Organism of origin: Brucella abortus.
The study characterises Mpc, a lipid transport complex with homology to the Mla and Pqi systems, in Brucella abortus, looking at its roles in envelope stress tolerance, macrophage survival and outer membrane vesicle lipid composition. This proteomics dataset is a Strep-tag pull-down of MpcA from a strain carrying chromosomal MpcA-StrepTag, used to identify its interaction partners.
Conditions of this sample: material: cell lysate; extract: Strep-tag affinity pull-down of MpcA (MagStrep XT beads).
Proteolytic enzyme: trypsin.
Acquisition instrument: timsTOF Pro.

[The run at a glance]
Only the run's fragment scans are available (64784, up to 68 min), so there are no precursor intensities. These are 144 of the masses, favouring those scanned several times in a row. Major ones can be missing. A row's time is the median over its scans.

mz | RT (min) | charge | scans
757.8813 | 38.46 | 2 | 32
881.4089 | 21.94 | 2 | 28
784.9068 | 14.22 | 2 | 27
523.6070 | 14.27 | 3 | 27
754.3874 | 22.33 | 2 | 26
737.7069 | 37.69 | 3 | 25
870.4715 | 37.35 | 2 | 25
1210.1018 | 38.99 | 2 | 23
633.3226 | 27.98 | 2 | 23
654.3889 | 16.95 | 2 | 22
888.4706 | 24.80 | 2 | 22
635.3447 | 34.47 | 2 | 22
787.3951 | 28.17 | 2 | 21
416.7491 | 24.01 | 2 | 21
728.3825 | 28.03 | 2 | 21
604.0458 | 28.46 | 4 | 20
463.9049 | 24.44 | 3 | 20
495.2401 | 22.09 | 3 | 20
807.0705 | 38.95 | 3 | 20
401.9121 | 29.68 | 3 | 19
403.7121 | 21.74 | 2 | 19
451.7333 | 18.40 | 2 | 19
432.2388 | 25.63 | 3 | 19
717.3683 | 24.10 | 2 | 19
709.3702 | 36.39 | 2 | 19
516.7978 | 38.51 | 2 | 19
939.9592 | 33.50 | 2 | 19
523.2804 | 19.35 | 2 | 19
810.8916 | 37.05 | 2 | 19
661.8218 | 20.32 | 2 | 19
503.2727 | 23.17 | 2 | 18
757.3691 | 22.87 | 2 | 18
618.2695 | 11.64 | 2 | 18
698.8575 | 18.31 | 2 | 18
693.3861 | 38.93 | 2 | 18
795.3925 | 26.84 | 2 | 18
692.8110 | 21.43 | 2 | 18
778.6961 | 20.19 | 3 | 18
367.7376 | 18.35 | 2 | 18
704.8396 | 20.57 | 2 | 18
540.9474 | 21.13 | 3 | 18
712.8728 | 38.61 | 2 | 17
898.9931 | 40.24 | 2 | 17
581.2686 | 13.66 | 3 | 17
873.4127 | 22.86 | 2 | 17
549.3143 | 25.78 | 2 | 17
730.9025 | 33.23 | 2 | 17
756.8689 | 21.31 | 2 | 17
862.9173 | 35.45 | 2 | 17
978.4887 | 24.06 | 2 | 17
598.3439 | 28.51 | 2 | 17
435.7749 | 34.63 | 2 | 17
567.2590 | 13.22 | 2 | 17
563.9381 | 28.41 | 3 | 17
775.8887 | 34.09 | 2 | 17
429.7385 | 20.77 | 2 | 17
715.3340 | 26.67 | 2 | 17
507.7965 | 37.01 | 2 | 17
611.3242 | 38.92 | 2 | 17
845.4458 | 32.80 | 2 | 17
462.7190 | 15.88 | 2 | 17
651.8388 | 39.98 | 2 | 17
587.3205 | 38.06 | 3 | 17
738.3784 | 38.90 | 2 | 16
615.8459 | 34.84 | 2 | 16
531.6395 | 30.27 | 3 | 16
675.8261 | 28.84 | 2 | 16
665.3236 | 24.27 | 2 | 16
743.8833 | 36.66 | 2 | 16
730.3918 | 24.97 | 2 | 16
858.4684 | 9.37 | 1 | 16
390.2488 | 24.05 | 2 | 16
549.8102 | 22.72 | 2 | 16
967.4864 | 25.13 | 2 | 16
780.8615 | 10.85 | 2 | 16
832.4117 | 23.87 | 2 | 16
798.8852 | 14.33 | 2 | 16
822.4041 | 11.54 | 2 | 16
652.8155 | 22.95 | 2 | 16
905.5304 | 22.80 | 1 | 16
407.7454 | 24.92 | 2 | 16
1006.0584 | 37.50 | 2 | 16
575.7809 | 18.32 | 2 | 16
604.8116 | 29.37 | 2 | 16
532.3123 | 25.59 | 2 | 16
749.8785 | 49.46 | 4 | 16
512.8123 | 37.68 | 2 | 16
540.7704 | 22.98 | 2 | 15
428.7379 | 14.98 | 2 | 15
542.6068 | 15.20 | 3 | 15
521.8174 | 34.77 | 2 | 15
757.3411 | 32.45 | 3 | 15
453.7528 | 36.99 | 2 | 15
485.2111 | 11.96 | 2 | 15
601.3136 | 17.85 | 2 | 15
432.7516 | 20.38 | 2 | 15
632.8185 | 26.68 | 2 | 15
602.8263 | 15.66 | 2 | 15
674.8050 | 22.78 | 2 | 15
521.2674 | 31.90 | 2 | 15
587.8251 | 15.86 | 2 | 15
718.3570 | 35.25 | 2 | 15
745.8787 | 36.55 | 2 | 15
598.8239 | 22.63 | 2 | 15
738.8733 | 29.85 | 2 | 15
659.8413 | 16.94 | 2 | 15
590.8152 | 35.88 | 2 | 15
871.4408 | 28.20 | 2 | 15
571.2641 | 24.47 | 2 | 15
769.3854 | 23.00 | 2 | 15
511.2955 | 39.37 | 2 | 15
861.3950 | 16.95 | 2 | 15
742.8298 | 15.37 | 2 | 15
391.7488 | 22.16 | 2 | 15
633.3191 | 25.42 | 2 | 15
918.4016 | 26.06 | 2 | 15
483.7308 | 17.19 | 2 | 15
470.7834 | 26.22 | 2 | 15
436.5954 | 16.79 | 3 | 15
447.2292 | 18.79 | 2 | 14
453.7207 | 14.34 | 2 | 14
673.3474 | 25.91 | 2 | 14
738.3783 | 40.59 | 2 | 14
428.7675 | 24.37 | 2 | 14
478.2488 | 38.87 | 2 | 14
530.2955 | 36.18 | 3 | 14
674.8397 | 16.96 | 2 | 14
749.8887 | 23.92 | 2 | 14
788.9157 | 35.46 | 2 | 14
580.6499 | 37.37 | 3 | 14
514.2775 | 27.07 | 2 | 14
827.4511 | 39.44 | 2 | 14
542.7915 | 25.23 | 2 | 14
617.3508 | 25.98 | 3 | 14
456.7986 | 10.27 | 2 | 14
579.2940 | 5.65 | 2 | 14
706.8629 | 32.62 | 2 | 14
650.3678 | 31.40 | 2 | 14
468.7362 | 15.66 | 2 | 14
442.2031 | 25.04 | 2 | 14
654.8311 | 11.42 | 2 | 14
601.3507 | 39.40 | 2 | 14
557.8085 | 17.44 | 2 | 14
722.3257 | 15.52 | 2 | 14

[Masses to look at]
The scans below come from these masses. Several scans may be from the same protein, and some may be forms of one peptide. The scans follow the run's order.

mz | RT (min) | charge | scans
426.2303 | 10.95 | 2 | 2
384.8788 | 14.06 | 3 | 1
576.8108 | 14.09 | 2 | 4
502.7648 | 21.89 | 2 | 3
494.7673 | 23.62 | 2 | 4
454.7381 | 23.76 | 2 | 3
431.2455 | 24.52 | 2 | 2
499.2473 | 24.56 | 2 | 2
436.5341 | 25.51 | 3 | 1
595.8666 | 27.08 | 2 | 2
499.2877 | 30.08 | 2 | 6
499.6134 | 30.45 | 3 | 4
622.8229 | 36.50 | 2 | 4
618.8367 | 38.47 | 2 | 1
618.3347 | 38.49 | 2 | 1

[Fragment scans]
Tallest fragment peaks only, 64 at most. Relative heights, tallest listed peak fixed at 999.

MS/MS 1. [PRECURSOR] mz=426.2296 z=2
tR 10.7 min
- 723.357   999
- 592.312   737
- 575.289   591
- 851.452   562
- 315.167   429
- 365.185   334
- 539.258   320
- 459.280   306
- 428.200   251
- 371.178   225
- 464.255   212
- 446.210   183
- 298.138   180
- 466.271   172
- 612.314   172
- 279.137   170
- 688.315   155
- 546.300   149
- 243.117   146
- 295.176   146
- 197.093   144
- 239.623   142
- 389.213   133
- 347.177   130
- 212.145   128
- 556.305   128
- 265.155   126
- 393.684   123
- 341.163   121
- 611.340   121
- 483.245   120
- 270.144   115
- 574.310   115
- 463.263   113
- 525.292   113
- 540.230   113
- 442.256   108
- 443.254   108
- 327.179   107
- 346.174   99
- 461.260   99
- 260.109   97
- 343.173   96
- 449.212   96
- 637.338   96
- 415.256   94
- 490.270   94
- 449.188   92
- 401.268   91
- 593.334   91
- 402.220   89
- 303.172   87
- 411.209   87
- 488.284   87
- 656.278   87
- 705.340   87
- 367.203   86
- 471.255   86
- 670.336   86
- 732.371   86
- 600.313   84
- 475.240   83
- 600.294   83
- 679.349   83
Top hit: KMQVSMK
Confidence in the match: confident, 99%
Close rivals: n/a
Source protein: Glutamate--cysteine ligase (BruAb2_0469, Q578P3)
Ion assignments: b2-NH3 (243.117) | b5-NH3++ (279.137) | internal QVS (315.167) | y3-H2O (347.177) | y3 (365.185) | b3-NH3 (371.178) | internal MQVS (446.210) | y4 (464.255) | b5 (574.310) | y5-NH3 (575.289) | y5 (592.312) | b6-NH3 (688.315) | b6 (705.340) | y6 (723.357) | parent (851.452)

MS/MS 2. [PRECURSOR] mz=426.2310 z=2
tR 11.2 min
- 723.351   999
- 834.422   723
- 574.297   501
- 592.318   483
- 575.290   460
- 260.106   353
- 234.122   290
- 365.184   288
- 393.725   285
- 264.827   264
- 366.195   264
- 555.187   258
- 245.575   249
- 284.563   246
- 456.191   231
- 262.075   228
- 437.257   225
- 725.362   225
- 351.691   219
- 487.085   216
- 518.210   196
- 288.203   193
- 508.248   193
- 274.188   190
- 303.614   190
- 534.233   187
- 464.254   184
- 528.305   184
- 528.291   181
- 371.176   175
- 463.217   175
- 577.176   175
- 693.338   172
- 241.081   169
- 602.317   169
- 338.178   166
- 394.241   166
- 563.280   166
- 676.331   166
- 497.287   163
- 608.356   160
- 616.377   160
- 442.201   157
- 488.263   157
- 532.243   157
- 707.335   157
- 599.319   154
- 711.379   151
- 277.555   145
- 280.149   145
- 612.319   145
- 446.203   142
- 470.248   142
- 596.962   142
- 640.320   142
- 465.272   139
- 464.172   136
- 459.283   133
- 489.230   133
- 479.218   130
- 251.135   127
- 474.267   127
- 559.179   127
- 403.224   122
The same precursor as scan 1. Shared peaks include scan 1's b5, y3, y4, y5 and y6.
Top hit: KMQVSMK
Confidence in the match: fairly confident, 90%
Close rivals: n/a
Source protein: Glutamate--cysteine ligase (BruAb2_0469, Q578P3)
Ion assignments: y3 (365.184) | b3-NH3 (371.176) | internal MQVS (446.203) | y4 (464.254) | b4-NH3 (470.248) | b5 (574.297) | y5-NH3 (575.290) | y5 (592.318) | y6 (723.351)

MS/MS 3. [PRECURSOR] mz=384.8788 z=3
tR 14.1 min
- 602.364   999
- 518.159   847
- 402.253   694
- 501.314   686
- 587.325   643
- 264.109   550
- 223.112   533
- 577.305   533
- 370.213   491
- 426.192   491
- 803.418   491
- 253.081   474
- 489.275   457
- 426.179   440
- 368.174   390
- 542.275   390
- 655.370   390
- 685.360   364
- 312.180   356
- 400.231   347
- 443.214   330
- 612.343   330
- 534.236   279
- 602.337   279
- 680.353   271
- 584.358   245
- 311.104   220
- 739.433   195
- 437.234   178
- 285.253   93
Top hit: EVNAHLSQVR
Confidence in the match: fairly confident, 90%
Close rivals: n/a
Source protein: Glutamate--cysteine ligase (BruAb2_0469, Q578P3)
Ion assignments: y6++ (370.213) | y3 (402.253) | y4 (489.275) | b5-NH3 (534.236) | y5-H2O (584.358) | y5 (602.364) | y6 (739.433)

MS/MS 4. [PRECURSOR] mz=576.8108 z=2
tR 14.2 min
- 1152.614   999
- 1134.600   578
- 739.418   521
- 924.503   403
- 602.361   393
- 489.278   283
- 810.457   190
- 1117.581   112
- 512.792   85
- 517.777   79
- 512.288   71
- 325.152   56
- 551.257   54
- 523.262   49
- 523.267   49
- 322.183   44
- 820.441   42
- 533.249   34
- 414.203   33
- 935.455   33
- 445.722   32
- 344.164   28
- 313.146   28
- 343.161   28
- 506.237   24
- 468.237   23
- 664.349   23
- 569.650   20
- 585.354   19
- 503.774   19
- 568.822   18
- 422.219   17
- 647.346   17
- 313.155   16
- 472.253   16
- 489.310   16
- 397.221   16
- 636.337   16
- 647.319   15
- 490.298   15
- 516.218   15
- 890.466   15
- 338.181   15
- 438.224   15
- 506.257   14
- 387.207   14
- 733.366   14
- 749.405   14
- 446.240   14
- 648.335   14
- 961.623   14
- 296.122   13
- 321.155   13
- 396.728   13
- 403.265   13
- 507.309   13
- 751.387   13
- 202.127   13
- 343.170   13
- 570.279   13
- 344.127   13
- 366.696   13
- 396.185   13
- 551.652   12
The same neutral mass as scan 3, in a different charge state and at about the same time. The peaks in common include that scan's y4, y5 and y6.
Top hit: EVNAHLSQVR
Confidence in the match: confident, 99%
Close rivals: n/a
Source protein: Glutamate--cysteine ligase (BruAb2_0469, Q578P3)
Ion assignments: b3-H2O (325.152) | internal HLS (338.181) | b3 (343.161) | b4-H2O (396.185) | y7-H2O++ (396.728) | y7-NH3++ (397.221) | b4 (414.203) | y4-NH3 (472.253) | y4 (489.278) | y9-NH3++ (503.774) | y9++ (512.288) | y9++ iso1 (512.792) | a5 (523.262) | b5-H2O (533.249) | b5 (551.257) | y5 (602.361) | b6-NH3 (647.319) | b7-H2O (733.366) | y6 (739.418) | y7 (810.457) | y8 (924.503) | parent (1152.614)

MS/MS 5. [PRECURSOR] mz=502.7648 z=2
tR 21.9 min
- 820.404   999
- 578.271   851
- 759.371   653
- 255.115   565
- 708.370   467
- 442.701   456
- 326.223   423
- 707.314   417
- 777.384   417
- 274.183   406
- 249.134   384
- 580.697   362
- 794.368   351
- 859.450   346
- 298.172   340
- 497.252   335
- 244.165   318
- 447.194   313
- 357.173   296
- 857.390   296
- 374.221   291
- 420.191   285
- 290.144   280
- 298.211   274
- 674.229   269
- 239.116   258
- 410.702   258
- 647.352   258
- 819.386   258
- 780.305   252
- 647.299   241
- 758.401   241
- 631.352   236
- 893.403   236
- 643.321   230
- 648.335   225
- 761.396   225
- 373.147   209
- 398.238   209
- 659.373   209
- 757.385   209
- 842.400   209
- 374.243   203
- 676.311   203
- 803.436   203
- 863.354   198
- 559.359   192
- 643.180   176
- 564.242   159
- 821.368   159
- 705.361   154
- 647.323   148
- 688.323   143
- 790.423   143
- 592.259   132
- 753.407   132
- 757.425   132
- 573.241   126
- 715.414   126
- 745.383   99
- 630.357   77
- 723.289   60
Top hit: AILEGM[Oxidation]QAR
Confidence in the match: confident, 99%
Close rivals: n/a
Source protein: Glutamate--cysteine ligase (BruAb2_0469, Q578P3)
Ion assignments: b3 (298.211) | y7++ (410.702) | internal LEGM[Oxidation] (447.194) | y5 (578.271) | y6 (707.314) | b7 (759.371) | y7 (820.404)

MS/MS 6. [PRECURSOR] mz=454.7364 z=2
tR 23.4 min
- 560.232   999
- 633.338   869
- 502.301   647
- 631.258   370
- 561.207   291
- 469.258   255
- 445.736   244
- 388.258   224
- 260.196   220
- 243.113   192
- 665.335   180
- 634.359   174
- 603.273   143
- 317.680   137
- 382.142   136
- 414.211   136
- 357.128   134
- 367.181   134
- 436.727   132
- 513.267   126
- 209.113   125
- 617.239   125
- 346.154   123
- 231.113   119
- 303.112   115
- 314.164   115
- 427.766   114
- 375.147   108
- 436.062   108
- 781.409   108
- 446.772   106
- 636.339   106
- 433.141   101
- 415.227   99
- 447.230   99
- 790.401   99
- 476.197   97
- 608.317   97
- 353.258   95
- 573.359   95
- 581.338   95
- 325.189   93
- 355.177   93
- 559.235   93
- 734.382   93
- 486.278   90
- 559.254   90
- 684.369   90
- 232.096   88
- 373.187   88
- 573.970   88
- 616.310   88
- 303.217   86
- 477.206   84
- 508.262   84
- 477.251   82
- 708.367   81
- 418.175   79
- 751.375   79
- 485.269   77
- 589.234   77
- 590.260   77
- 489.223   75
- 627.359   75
Top hit: QFMNGALK
Confidence in the match: confident, 99%
Close rivals: n/a
Source protein: Glutamate--cysteine ligase (BruAb2_0469, Q578P3)
Ion assignments: y2 (260.196) | internal MNG (303.112) | y4 (388.258) | parent-H2O++ (445.736) | y5-NH3 (485.269) | y5 (502.301) | b5-H2O (560.232) | b5-NH3 (561.207) | y6-NH3 (616.310) | b6-H2O (631.258) | y6 (633.338)

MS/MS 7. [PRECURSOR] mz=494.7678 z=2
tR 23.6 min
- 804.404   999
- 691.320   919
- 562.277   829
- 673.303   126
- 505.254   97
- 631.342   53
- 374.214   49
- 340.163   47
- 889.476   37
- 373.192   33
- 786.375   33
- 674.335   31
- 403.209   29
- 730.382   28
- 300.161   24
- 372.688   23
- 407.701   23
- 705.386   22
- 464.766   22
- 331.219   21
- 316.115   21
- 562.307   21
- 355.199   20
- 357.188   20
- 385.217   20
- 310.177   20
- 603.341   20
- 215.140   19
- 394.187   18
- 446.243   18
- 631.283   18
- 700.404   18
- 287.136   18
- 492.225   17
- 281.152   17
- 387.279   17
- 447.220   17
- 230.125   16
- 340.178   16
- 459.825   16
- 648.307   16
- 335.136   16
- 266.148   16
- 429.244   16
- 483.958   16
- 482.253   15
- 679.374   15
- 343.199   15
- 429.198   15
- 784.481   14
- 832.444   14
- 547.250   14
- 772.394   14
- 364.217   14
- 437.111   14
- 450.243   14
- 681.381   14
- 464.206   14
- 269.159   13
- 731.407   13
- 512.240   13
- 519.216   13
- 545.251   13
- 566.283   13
Relative to scan 5, the neutral mass is about 15.99 Da lighter. Moved by the same mass: that scan's y5 to 562.277, y6 to 691.320, y7 to 804.404.
Top hit: AILEGMQAR
Confidence in the match: confident, 99%
Close rivals: n/a
Source protein: Glutamate--cysteine ligase (BruAb2_0469, Q578P3)
Ion assignments: y3-NH3 (357.188) | y3 (374.214) | y8-H2O++ (450.243) | y4 (505.254) | y5-NH3 (545.251) | y5 (562.277) | y6-H2O (673.303) | y6 (691.320) | y7 (804.404)

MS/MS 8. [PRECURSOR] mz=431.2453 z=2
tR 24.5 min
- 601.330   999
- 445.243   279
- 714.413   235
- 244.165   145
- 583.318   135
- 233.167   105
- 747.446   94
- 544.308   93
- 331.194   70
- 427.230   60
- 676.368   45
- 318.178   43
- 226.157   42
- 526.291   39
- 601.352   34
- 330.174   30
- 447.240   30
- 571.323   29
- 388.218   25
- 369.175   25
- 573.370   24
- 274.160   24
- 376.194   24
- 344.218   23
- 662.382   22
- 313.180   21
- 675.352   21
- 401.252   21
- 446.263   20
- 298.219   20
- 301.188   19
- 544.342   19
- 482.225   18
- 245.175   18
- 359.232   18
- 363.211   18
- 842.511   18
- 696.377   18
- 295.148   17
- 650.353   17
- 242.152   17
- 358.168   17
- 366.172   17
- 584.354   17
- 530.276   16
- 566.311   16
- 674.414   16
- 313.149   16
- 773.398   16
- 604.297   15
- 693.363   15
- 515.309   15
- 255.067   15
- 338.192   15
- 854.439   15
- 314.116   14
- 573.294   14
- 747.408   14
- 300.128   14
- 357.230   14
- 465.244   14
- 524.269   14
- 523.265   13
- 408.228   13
Top hit: FLGVGGSPK
Confidence in the match: confident, 99%
Close rivals: n/a
Source protein: Glutamate--cysteine ligase (BruAb2_0469, Q578P3)
Ion assignments: y2-H2O (226.157) | a2 (233.167) | y2 (244.165) | b3 (318.178) | y3 (331.194) | y4 (388.218) | y5-H2O (427.230) | y5 (445.243) | y6 (544.308) | y7-H2O (583.318) | y7 (601.330) | y8 (714.413)

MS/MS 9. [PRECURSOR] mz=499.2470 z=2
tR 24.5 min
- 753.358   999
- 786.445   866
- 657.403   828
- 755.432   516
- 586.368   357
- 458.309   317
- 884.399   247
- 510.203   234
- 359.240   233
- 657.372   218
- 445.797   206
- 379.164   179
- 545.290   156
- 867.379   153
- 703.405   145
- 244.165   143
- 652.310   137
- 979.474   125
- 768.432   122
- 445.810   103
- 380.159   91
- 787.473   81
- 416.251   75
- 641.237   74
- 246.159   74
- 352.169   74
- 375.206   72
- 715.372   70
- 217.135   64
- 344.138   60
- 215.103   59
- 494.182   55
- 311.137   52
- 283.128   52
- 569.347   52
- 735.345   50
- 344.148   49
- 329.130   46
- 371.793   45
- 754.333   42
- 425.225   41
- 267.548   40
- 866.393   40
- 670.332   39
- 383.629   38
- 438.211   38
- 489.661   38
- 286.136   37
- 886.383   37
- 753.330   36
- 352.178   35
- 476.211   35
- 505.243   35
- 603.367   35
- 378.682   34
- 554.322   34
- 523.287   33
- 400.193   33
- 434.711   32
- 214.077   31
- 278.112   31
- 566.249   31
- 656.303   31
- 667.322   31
Top hit: IMTNYMPK
Confidence in the match: confident, 99%
Close rivals: n/a
Source protein: Glutamate--cysteine ligase (BruAb2_0469, Q578P3)
Ion assignments: a2 (217.135) | y2 (244.165) | y3 (375.206) | internal MTNY (510.203) | y5 (652.310) | y6-H2O (735.345) | y6 (753.358) | y7-H2O (866.393) | y7-NH3 (867.379) | y7 (884.399)

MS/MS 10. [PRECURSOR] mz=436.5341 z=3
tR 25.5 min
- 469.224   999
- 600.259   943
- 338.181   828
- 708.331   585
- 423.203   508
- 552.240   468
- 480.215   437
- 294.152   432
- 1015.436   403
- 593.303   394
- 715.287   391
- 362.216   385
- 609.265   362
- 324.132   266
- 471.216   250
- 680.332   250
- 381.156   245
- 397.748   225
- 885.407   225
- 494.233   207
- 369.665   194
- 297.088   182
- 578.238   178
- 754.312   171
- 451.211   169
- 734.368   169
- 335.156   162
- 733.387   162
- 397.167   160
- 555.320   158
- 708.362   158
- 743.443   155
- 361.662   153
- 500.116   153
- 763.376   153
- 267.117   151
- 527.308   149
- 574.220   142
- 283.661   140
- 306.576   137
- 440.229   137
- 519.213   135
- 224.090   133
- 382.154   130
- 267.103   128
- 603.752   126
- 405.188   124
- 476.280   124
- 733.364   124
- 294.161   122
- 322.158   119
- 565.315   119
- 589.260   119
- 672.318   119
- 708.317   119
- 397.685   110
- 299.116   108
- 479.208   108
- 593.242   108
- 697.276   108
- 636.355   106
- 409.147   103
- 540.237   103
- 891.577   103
Top hit: VGHEGLDMMYR
Confidence in the match: confident, 99%
Close rivals: n/a
Source protein: Glutamate--cysteine ligase (BruAb2_0469, Q578P3)
Ion assignments: b3 (294.152) | internal GHE (324.132) | y2 (338.181) | b4-H2O (405.188) | b4 (423.203) | y3-H2O (451.211) | y3 (469.224) | b5 (480.215) | b6 (593.303) | y4 (600.259) | a7 (680.332) | y5-H2O (697.276) | b7 (708.331) | y5 (715.287) | y7 (885.407)

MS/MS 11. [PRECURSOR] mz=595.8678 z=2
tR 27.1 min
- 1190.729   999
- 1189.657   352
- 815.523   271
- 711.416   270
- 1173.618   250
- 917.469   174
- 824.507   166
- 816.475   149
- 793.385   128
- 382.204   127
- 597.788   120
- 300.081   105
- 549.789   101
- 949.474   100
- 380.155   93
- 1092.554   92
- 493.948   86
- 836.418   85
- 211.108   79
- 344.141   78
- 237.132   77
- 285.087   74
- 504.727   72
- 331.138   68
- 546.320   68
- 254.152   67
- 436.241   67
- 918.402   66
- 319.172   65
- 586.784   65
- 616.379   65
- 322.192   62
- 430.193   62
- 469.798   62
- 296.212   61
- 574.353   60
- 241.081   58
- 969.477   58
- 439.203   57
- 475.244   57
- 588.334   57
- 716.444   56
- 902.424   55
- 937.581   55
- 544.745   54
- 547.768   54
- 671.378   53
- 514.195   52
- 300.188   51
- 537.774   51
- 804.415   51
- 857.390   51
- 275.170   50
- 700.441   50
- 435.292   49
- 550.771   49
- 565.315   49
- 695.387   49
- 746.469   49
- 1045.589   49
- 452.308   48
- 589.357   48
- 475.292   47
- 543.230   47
Top hit: GPVLIHVVTQK
Confidence in the match: confident, 99%
Close rivals: n/a
Source protein: 1-deoxy-D-xylulose-5-phosphate synthase (dxs, Q57ET1)
Ion assignments: b3 (254.152) | y2 (275.170) | b6-H2O++ (300.188) | y4 (475.292) | y5 (574.353) | y6 (711.416) | b7 (716.444) | b8 (815.523) | y7 (824.507) | y8 (937.581) | parent (1190.729)

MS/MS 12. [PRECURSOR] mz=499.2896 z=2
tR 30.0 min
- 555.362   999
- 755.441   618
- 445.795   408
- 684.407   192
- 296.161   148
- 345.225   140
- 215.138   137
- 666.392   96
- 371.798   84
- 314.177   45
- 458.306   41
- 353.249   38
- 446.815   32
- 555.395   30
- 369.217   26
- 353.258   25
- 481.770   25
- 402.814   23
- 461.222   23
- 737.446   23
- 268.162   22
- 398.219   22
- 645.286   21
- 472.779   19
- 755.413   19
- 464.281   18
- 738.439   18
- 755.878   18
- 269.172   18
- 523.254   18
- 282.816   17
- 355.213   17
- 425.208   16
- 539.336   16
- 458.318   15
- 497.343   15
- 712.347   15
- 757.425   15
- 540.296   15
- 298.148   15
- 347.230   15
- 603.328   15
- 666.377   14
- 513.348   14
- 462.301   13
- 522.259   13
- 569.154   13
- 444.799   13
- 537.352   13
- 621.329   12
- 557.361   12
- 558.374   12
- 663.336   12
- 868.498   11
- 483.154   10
Top hit: EIAEPLGIR
Confidence in the match: confident, 99%
Close rivals: n/a
Source protein: Glutamate--cysteine ligase (BruAb2_0469, Q578P3)
Ion assignments: a2 (215.138) | b3-H2O (296.161) | b3 (314.177) | y3 (345.225) | y7-H2O++ (369.217) | b4-H2O (425.208) | y4 (458.306) | b5-H2O (522.259) | y5 (555.362) | y6-H2O (666.392) | y6 (684.407) | y7 (755.441)

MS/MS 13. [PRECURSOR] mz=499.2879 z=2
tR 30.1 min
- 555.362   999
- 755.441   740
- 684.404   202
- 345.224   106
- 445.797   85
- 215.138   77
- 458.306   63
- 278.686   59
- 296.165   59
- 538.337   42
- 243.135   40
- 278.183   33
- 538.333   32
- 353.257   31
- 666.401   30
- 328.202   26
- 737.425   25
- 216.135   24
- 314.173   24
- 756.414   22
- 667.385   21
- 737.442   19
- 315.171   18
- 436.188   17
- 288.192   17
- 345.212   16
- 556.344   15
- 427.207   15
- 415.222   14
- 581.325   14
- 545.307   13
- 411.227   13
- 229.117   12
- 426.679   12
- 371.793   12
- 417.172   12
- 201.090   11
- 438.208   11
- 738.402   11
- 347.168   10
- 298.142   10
The same precursor as scan 12 and at about the same time. Recurring here: scan 12's b3, y3, y4, y5, y6 and y7.
Top hit: EIAEPLGIR
Confidence in the match: confident, 99%
Close rivals: n/a
Source protein: Glutamate--cysteine ligase (BruAb2_0469, Q578P3)
Ion assignments: a2 (215.138) | b2 (243.135) | y5++ (278.183) | b3-H2O (296.165) | internal AEP (298.142) | b3 (314.173) | y3-NH3 (328.202) | y3 (345.224) | internal IAEP (411.227) | y4 (458.306) | y5-NH3 (538.333) | y5 (555.362) | y6-H2O (666.401) | y6-NH3 (667.385) | y6 (684.404) | y7-H2O (737.425) | y7-NH3 (738.402) | y7 (755.441)

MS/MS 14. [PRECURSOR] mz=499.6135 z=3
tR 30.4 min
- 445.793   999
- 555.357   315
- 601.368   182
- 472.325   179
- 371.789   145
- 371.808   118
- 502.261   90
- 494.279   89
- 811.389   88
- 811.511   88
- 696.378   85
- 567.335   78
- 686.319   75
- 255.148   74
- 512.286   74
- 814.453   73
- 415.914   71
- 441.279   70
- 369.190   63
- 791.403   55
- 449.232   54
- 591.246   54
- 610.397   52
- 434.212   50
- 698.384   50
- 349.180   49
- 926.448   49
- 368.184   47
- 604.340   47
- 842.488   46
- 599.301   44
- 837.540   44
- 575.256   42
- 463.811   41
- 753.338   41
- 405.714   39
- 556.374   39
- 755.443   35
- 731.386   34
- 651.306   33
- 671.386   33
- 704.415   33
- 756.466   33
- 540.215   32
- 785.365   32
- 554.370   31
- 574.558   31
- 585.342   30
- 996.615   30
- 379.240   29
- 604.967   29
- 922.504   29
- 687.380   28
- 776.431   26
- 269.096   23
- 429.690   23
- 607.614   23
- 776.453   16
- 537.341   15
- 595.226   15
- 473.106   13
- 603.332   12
Top hit: TDFHGKPLELIAR
Confidence in the match: confident, 99%
Close rivals: n/a
Source protein: Glutamate--cysteine ligase (BruAb2_0469, Q578P3)
Ion assignments: y4 (472.325) | b5-H2O (540.215) | y10++ (567.335) | y5 (601.368) | b6 (686.319) | y12++ (698.384) | y7 (811.511) | y9 (996.615)

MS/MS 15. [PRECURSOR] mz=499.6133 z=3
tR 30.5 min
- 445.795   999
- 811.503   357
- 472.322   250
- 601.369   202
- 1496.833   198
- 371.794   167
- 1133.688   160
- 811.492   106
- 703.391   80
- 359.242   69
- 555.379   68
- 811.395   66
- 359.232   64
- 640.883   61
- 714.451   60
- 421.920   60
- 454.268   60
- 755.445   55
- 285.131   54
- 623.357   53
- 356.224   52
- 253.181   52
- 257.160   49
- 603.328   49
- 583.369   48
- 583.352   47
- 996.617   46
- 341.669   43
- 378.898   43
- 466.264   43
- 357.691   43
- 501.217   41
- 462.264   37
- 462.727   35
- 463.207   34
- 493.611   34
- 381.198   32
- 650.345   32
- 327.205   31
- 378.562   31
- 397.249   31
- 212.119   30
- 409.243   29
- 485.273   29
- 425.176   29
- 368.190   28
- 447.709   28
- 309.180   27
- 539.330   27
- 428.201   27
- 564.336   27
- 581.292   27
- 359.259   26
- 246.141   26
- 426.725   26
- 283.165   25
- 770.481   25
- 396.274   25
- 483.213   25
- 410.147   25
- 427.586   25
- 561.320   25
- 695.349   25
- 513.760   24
Same precursor as scan 14 and at about the same time. Recurring here: scan 14's y4, y5, y7 and y9.
Top hit: TDFHGKPLELIAR
Confidence in the match: confident, 99%
Close rivals: n/a
Source protein: Glutamate--cysteine ligase (BruAb2_0469, Q578P3)
Ion assignments: y3 (359.242) | y7-H2O++ (397.249) | y11+++ (427.586) | y4 (472.322) | parent-H2O+++ (493.611) | b4 (501.217) | y5-H2O (583.352) | y5 (601.369) | y11++ (640.883) | y6 (714.451) | y7 (811.503) | y9 (996.617) | y10 (1133.688) | parent (1496.833)

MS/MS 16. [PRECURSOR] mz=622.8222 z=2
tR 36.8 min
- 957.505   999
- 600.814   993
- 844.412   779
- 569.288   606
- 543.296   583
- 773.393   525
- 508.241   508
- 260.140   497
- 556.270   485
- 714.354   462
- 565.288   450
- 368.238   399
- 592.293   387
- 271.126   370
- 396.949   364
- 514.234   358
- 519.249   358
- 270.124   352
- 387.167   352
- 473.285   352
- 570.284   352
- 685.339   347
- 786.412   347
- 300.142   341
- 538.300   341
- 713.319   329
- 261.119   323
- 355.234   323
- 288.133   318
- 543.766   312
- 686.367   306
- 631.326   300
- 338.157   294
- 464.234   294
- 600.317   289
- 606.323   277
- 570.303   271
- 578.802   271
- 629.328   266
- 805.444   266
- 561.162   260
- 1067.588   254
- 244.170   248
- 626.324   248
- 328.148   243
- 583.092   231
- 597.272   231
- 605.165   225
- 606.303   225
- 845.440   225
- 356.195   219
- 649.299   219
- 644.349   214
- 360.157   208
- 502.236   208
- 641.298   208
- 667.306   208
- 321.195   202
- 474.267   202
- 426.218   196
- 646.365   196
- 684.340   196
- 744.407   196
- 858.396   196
Top hit: WTLAETPAMPK
Confidence in the match: confident, 99%
Close rivals: n/a
Source protein: Glutamate--cysteine ligase (BruAb2_0469, Q578P3)
Ion assignments: y2 (244.170) | a2 (260.140) | b2-H2O (270.124) | b2 (288.133) | internal ETP (328.148) | y5 (543.296) | y6-H2O (626.324) | y6 (644.349) | b6-H2O (684.340) | y7 (773.393) | y8 (844.412) | y9 (957.505)

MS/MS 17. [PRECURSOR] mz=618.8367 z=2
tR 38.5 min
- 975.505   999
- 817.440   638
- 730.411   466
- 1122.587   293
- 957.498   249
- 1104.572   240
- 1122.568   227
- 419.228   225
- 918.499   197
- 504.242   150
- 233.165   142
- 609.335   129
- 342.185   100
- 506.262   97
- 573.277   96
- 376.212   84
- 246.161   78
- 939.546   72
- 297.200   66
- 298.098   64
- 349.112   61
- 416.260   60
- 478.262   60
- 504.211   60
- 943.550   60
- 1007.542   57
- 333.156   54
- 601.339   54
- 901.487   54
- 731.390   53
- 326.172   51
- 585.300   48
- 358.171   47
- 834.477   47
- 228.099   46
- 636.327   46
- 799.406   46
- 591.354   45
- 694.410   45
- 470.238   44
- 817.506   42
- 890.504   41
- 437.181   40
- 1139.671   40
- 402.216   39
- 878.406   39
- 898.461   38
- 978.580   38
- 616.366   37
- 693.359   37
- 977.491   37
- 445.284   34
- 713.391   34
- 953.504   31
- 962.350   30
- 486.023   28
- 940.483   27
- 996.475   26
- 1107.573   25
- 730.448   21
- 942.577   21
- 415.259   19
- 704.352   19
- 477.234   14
Top hit: IFGTSLIEEAR selected as M+1
Confidence in the match: confident, 99%
Close rivals: n/a
Source protein: 1-deoxy-D-xylulose-5-phosphate synthase (dxs, Q57ET1)
Ion assignments: a2 (233.165) | y2 (246.161) | y3-NH3 (358.171) | internal TSLI (415.259) | b4 (419.228) | y4 (504.242) | b5 (506.262) | b6-H2O (601.339) | parent-H2O++ (609.335) | y6-NH3 (713.391) | y6 (730.411) | y7 (817.440) | y8 (918.499) | y9-H2O (957.498) | y9 (975.505) | y10-H2O (1104.572) | y10 (1122.587)

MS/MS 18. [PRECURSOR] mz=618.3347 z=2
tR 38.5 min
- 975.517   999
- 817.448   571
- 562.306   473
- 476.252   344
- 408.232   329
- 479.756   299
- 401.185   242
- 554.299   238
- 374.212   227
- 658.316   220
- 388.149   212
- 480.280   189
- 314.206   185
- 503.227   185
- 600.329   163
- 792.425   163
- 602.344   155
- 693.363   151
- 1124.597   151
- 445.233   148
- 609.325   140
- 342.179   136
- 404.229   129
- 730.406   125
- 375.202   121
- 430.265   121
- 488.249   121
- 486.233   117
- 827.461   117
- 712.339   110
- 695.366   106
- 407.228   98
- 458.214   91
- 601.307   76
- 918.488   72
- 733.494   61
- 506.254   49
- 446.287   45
Top hit: IFGTSLIEEAR
Confidence in the match: confident, 99%
Close rivals: n/a
Source protein: 1-deoxy-D-xylulose-5-phosphate synthase (dxs, Q57ET1)
Ion assignments: internal SLI (314.206) | y3 (375.202) | y4-H2O (486.233) | y9++ (488.249) | b5 (506.254) | parent-H2O++ (609.325) | y6 (730.406) | y7 (817.448) | y8 (918.488) | y9 (975.517)

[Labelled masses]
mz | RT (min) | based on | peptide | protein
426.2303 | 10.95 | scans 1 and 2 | KMQVSMK | Glutamate--cysteine ligase (Q578P3)
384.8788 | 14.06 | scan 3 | EVNAHLSQVR | Glutamate--cysteine ligase (Q578P3)
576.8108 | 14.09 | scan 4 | EVNAHLSQVR | Glutamate--cysteine ligase (Q578P3)
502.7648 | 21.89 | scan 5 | AILEGM[Oxidation]QAR | Glutamate--cysteine ligase (Q578P3)
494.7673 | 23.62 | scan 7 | AILEGMQAR | Glutamate--cysteine ligase (Q578P3)
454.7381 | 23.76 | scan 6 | QFMNGALK | Glutamate--cysteine ligase (Q578P3)
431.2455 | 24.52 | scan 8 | FLGVGGSPK | Glutamate--cysteine ligase (Q578P3)
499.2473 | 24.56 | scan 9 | IMTNYMPK | Glutamate--cysteine ligase (Q578P3)
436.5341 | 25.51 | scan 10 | VGHEGLDMMYR | Glutamate--cysteine ligase (Q578P3)
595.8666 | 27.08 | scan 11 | GPVLIHVVTQK | dxs
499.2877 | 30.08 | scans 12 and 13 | EIAEPLGIR | Glutamate--cysteine ligase (Q578P3)
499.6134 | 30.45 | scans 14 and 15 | TDFHGKPLELIAR | Glutamate--cysteine ligase (Q578P3)
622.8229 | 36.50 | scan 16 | WTLAETPAMPK | Glutamate--cysteine ligase (Q578P3)
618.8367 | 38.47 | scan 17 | IFGTSLIEEAR selected as M+1 | dxs
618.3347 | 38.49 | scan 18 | IFGTSLIEEAR | dxs

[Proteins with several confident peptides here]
- Scans 1, 2, 3, 4, 5, 6, 7, 8, 9, 10, 12, 13, 14, 15 and 16: 10 peptides of Glutamate--cysteine ligase (BruAb2_0469, Q578P3). These scans cover residues 60-68, 116-154, 159-177, 196-202, 284-291 and 380-392 of its 457 residues.
- Scans 11, 17 and 18: 2 peptides of 1-deoxy-D-xylulose-5-phosphate synthase (dxs, Q57ET1). These scans cover residues 274-284 and 324-334 of its 643 residues.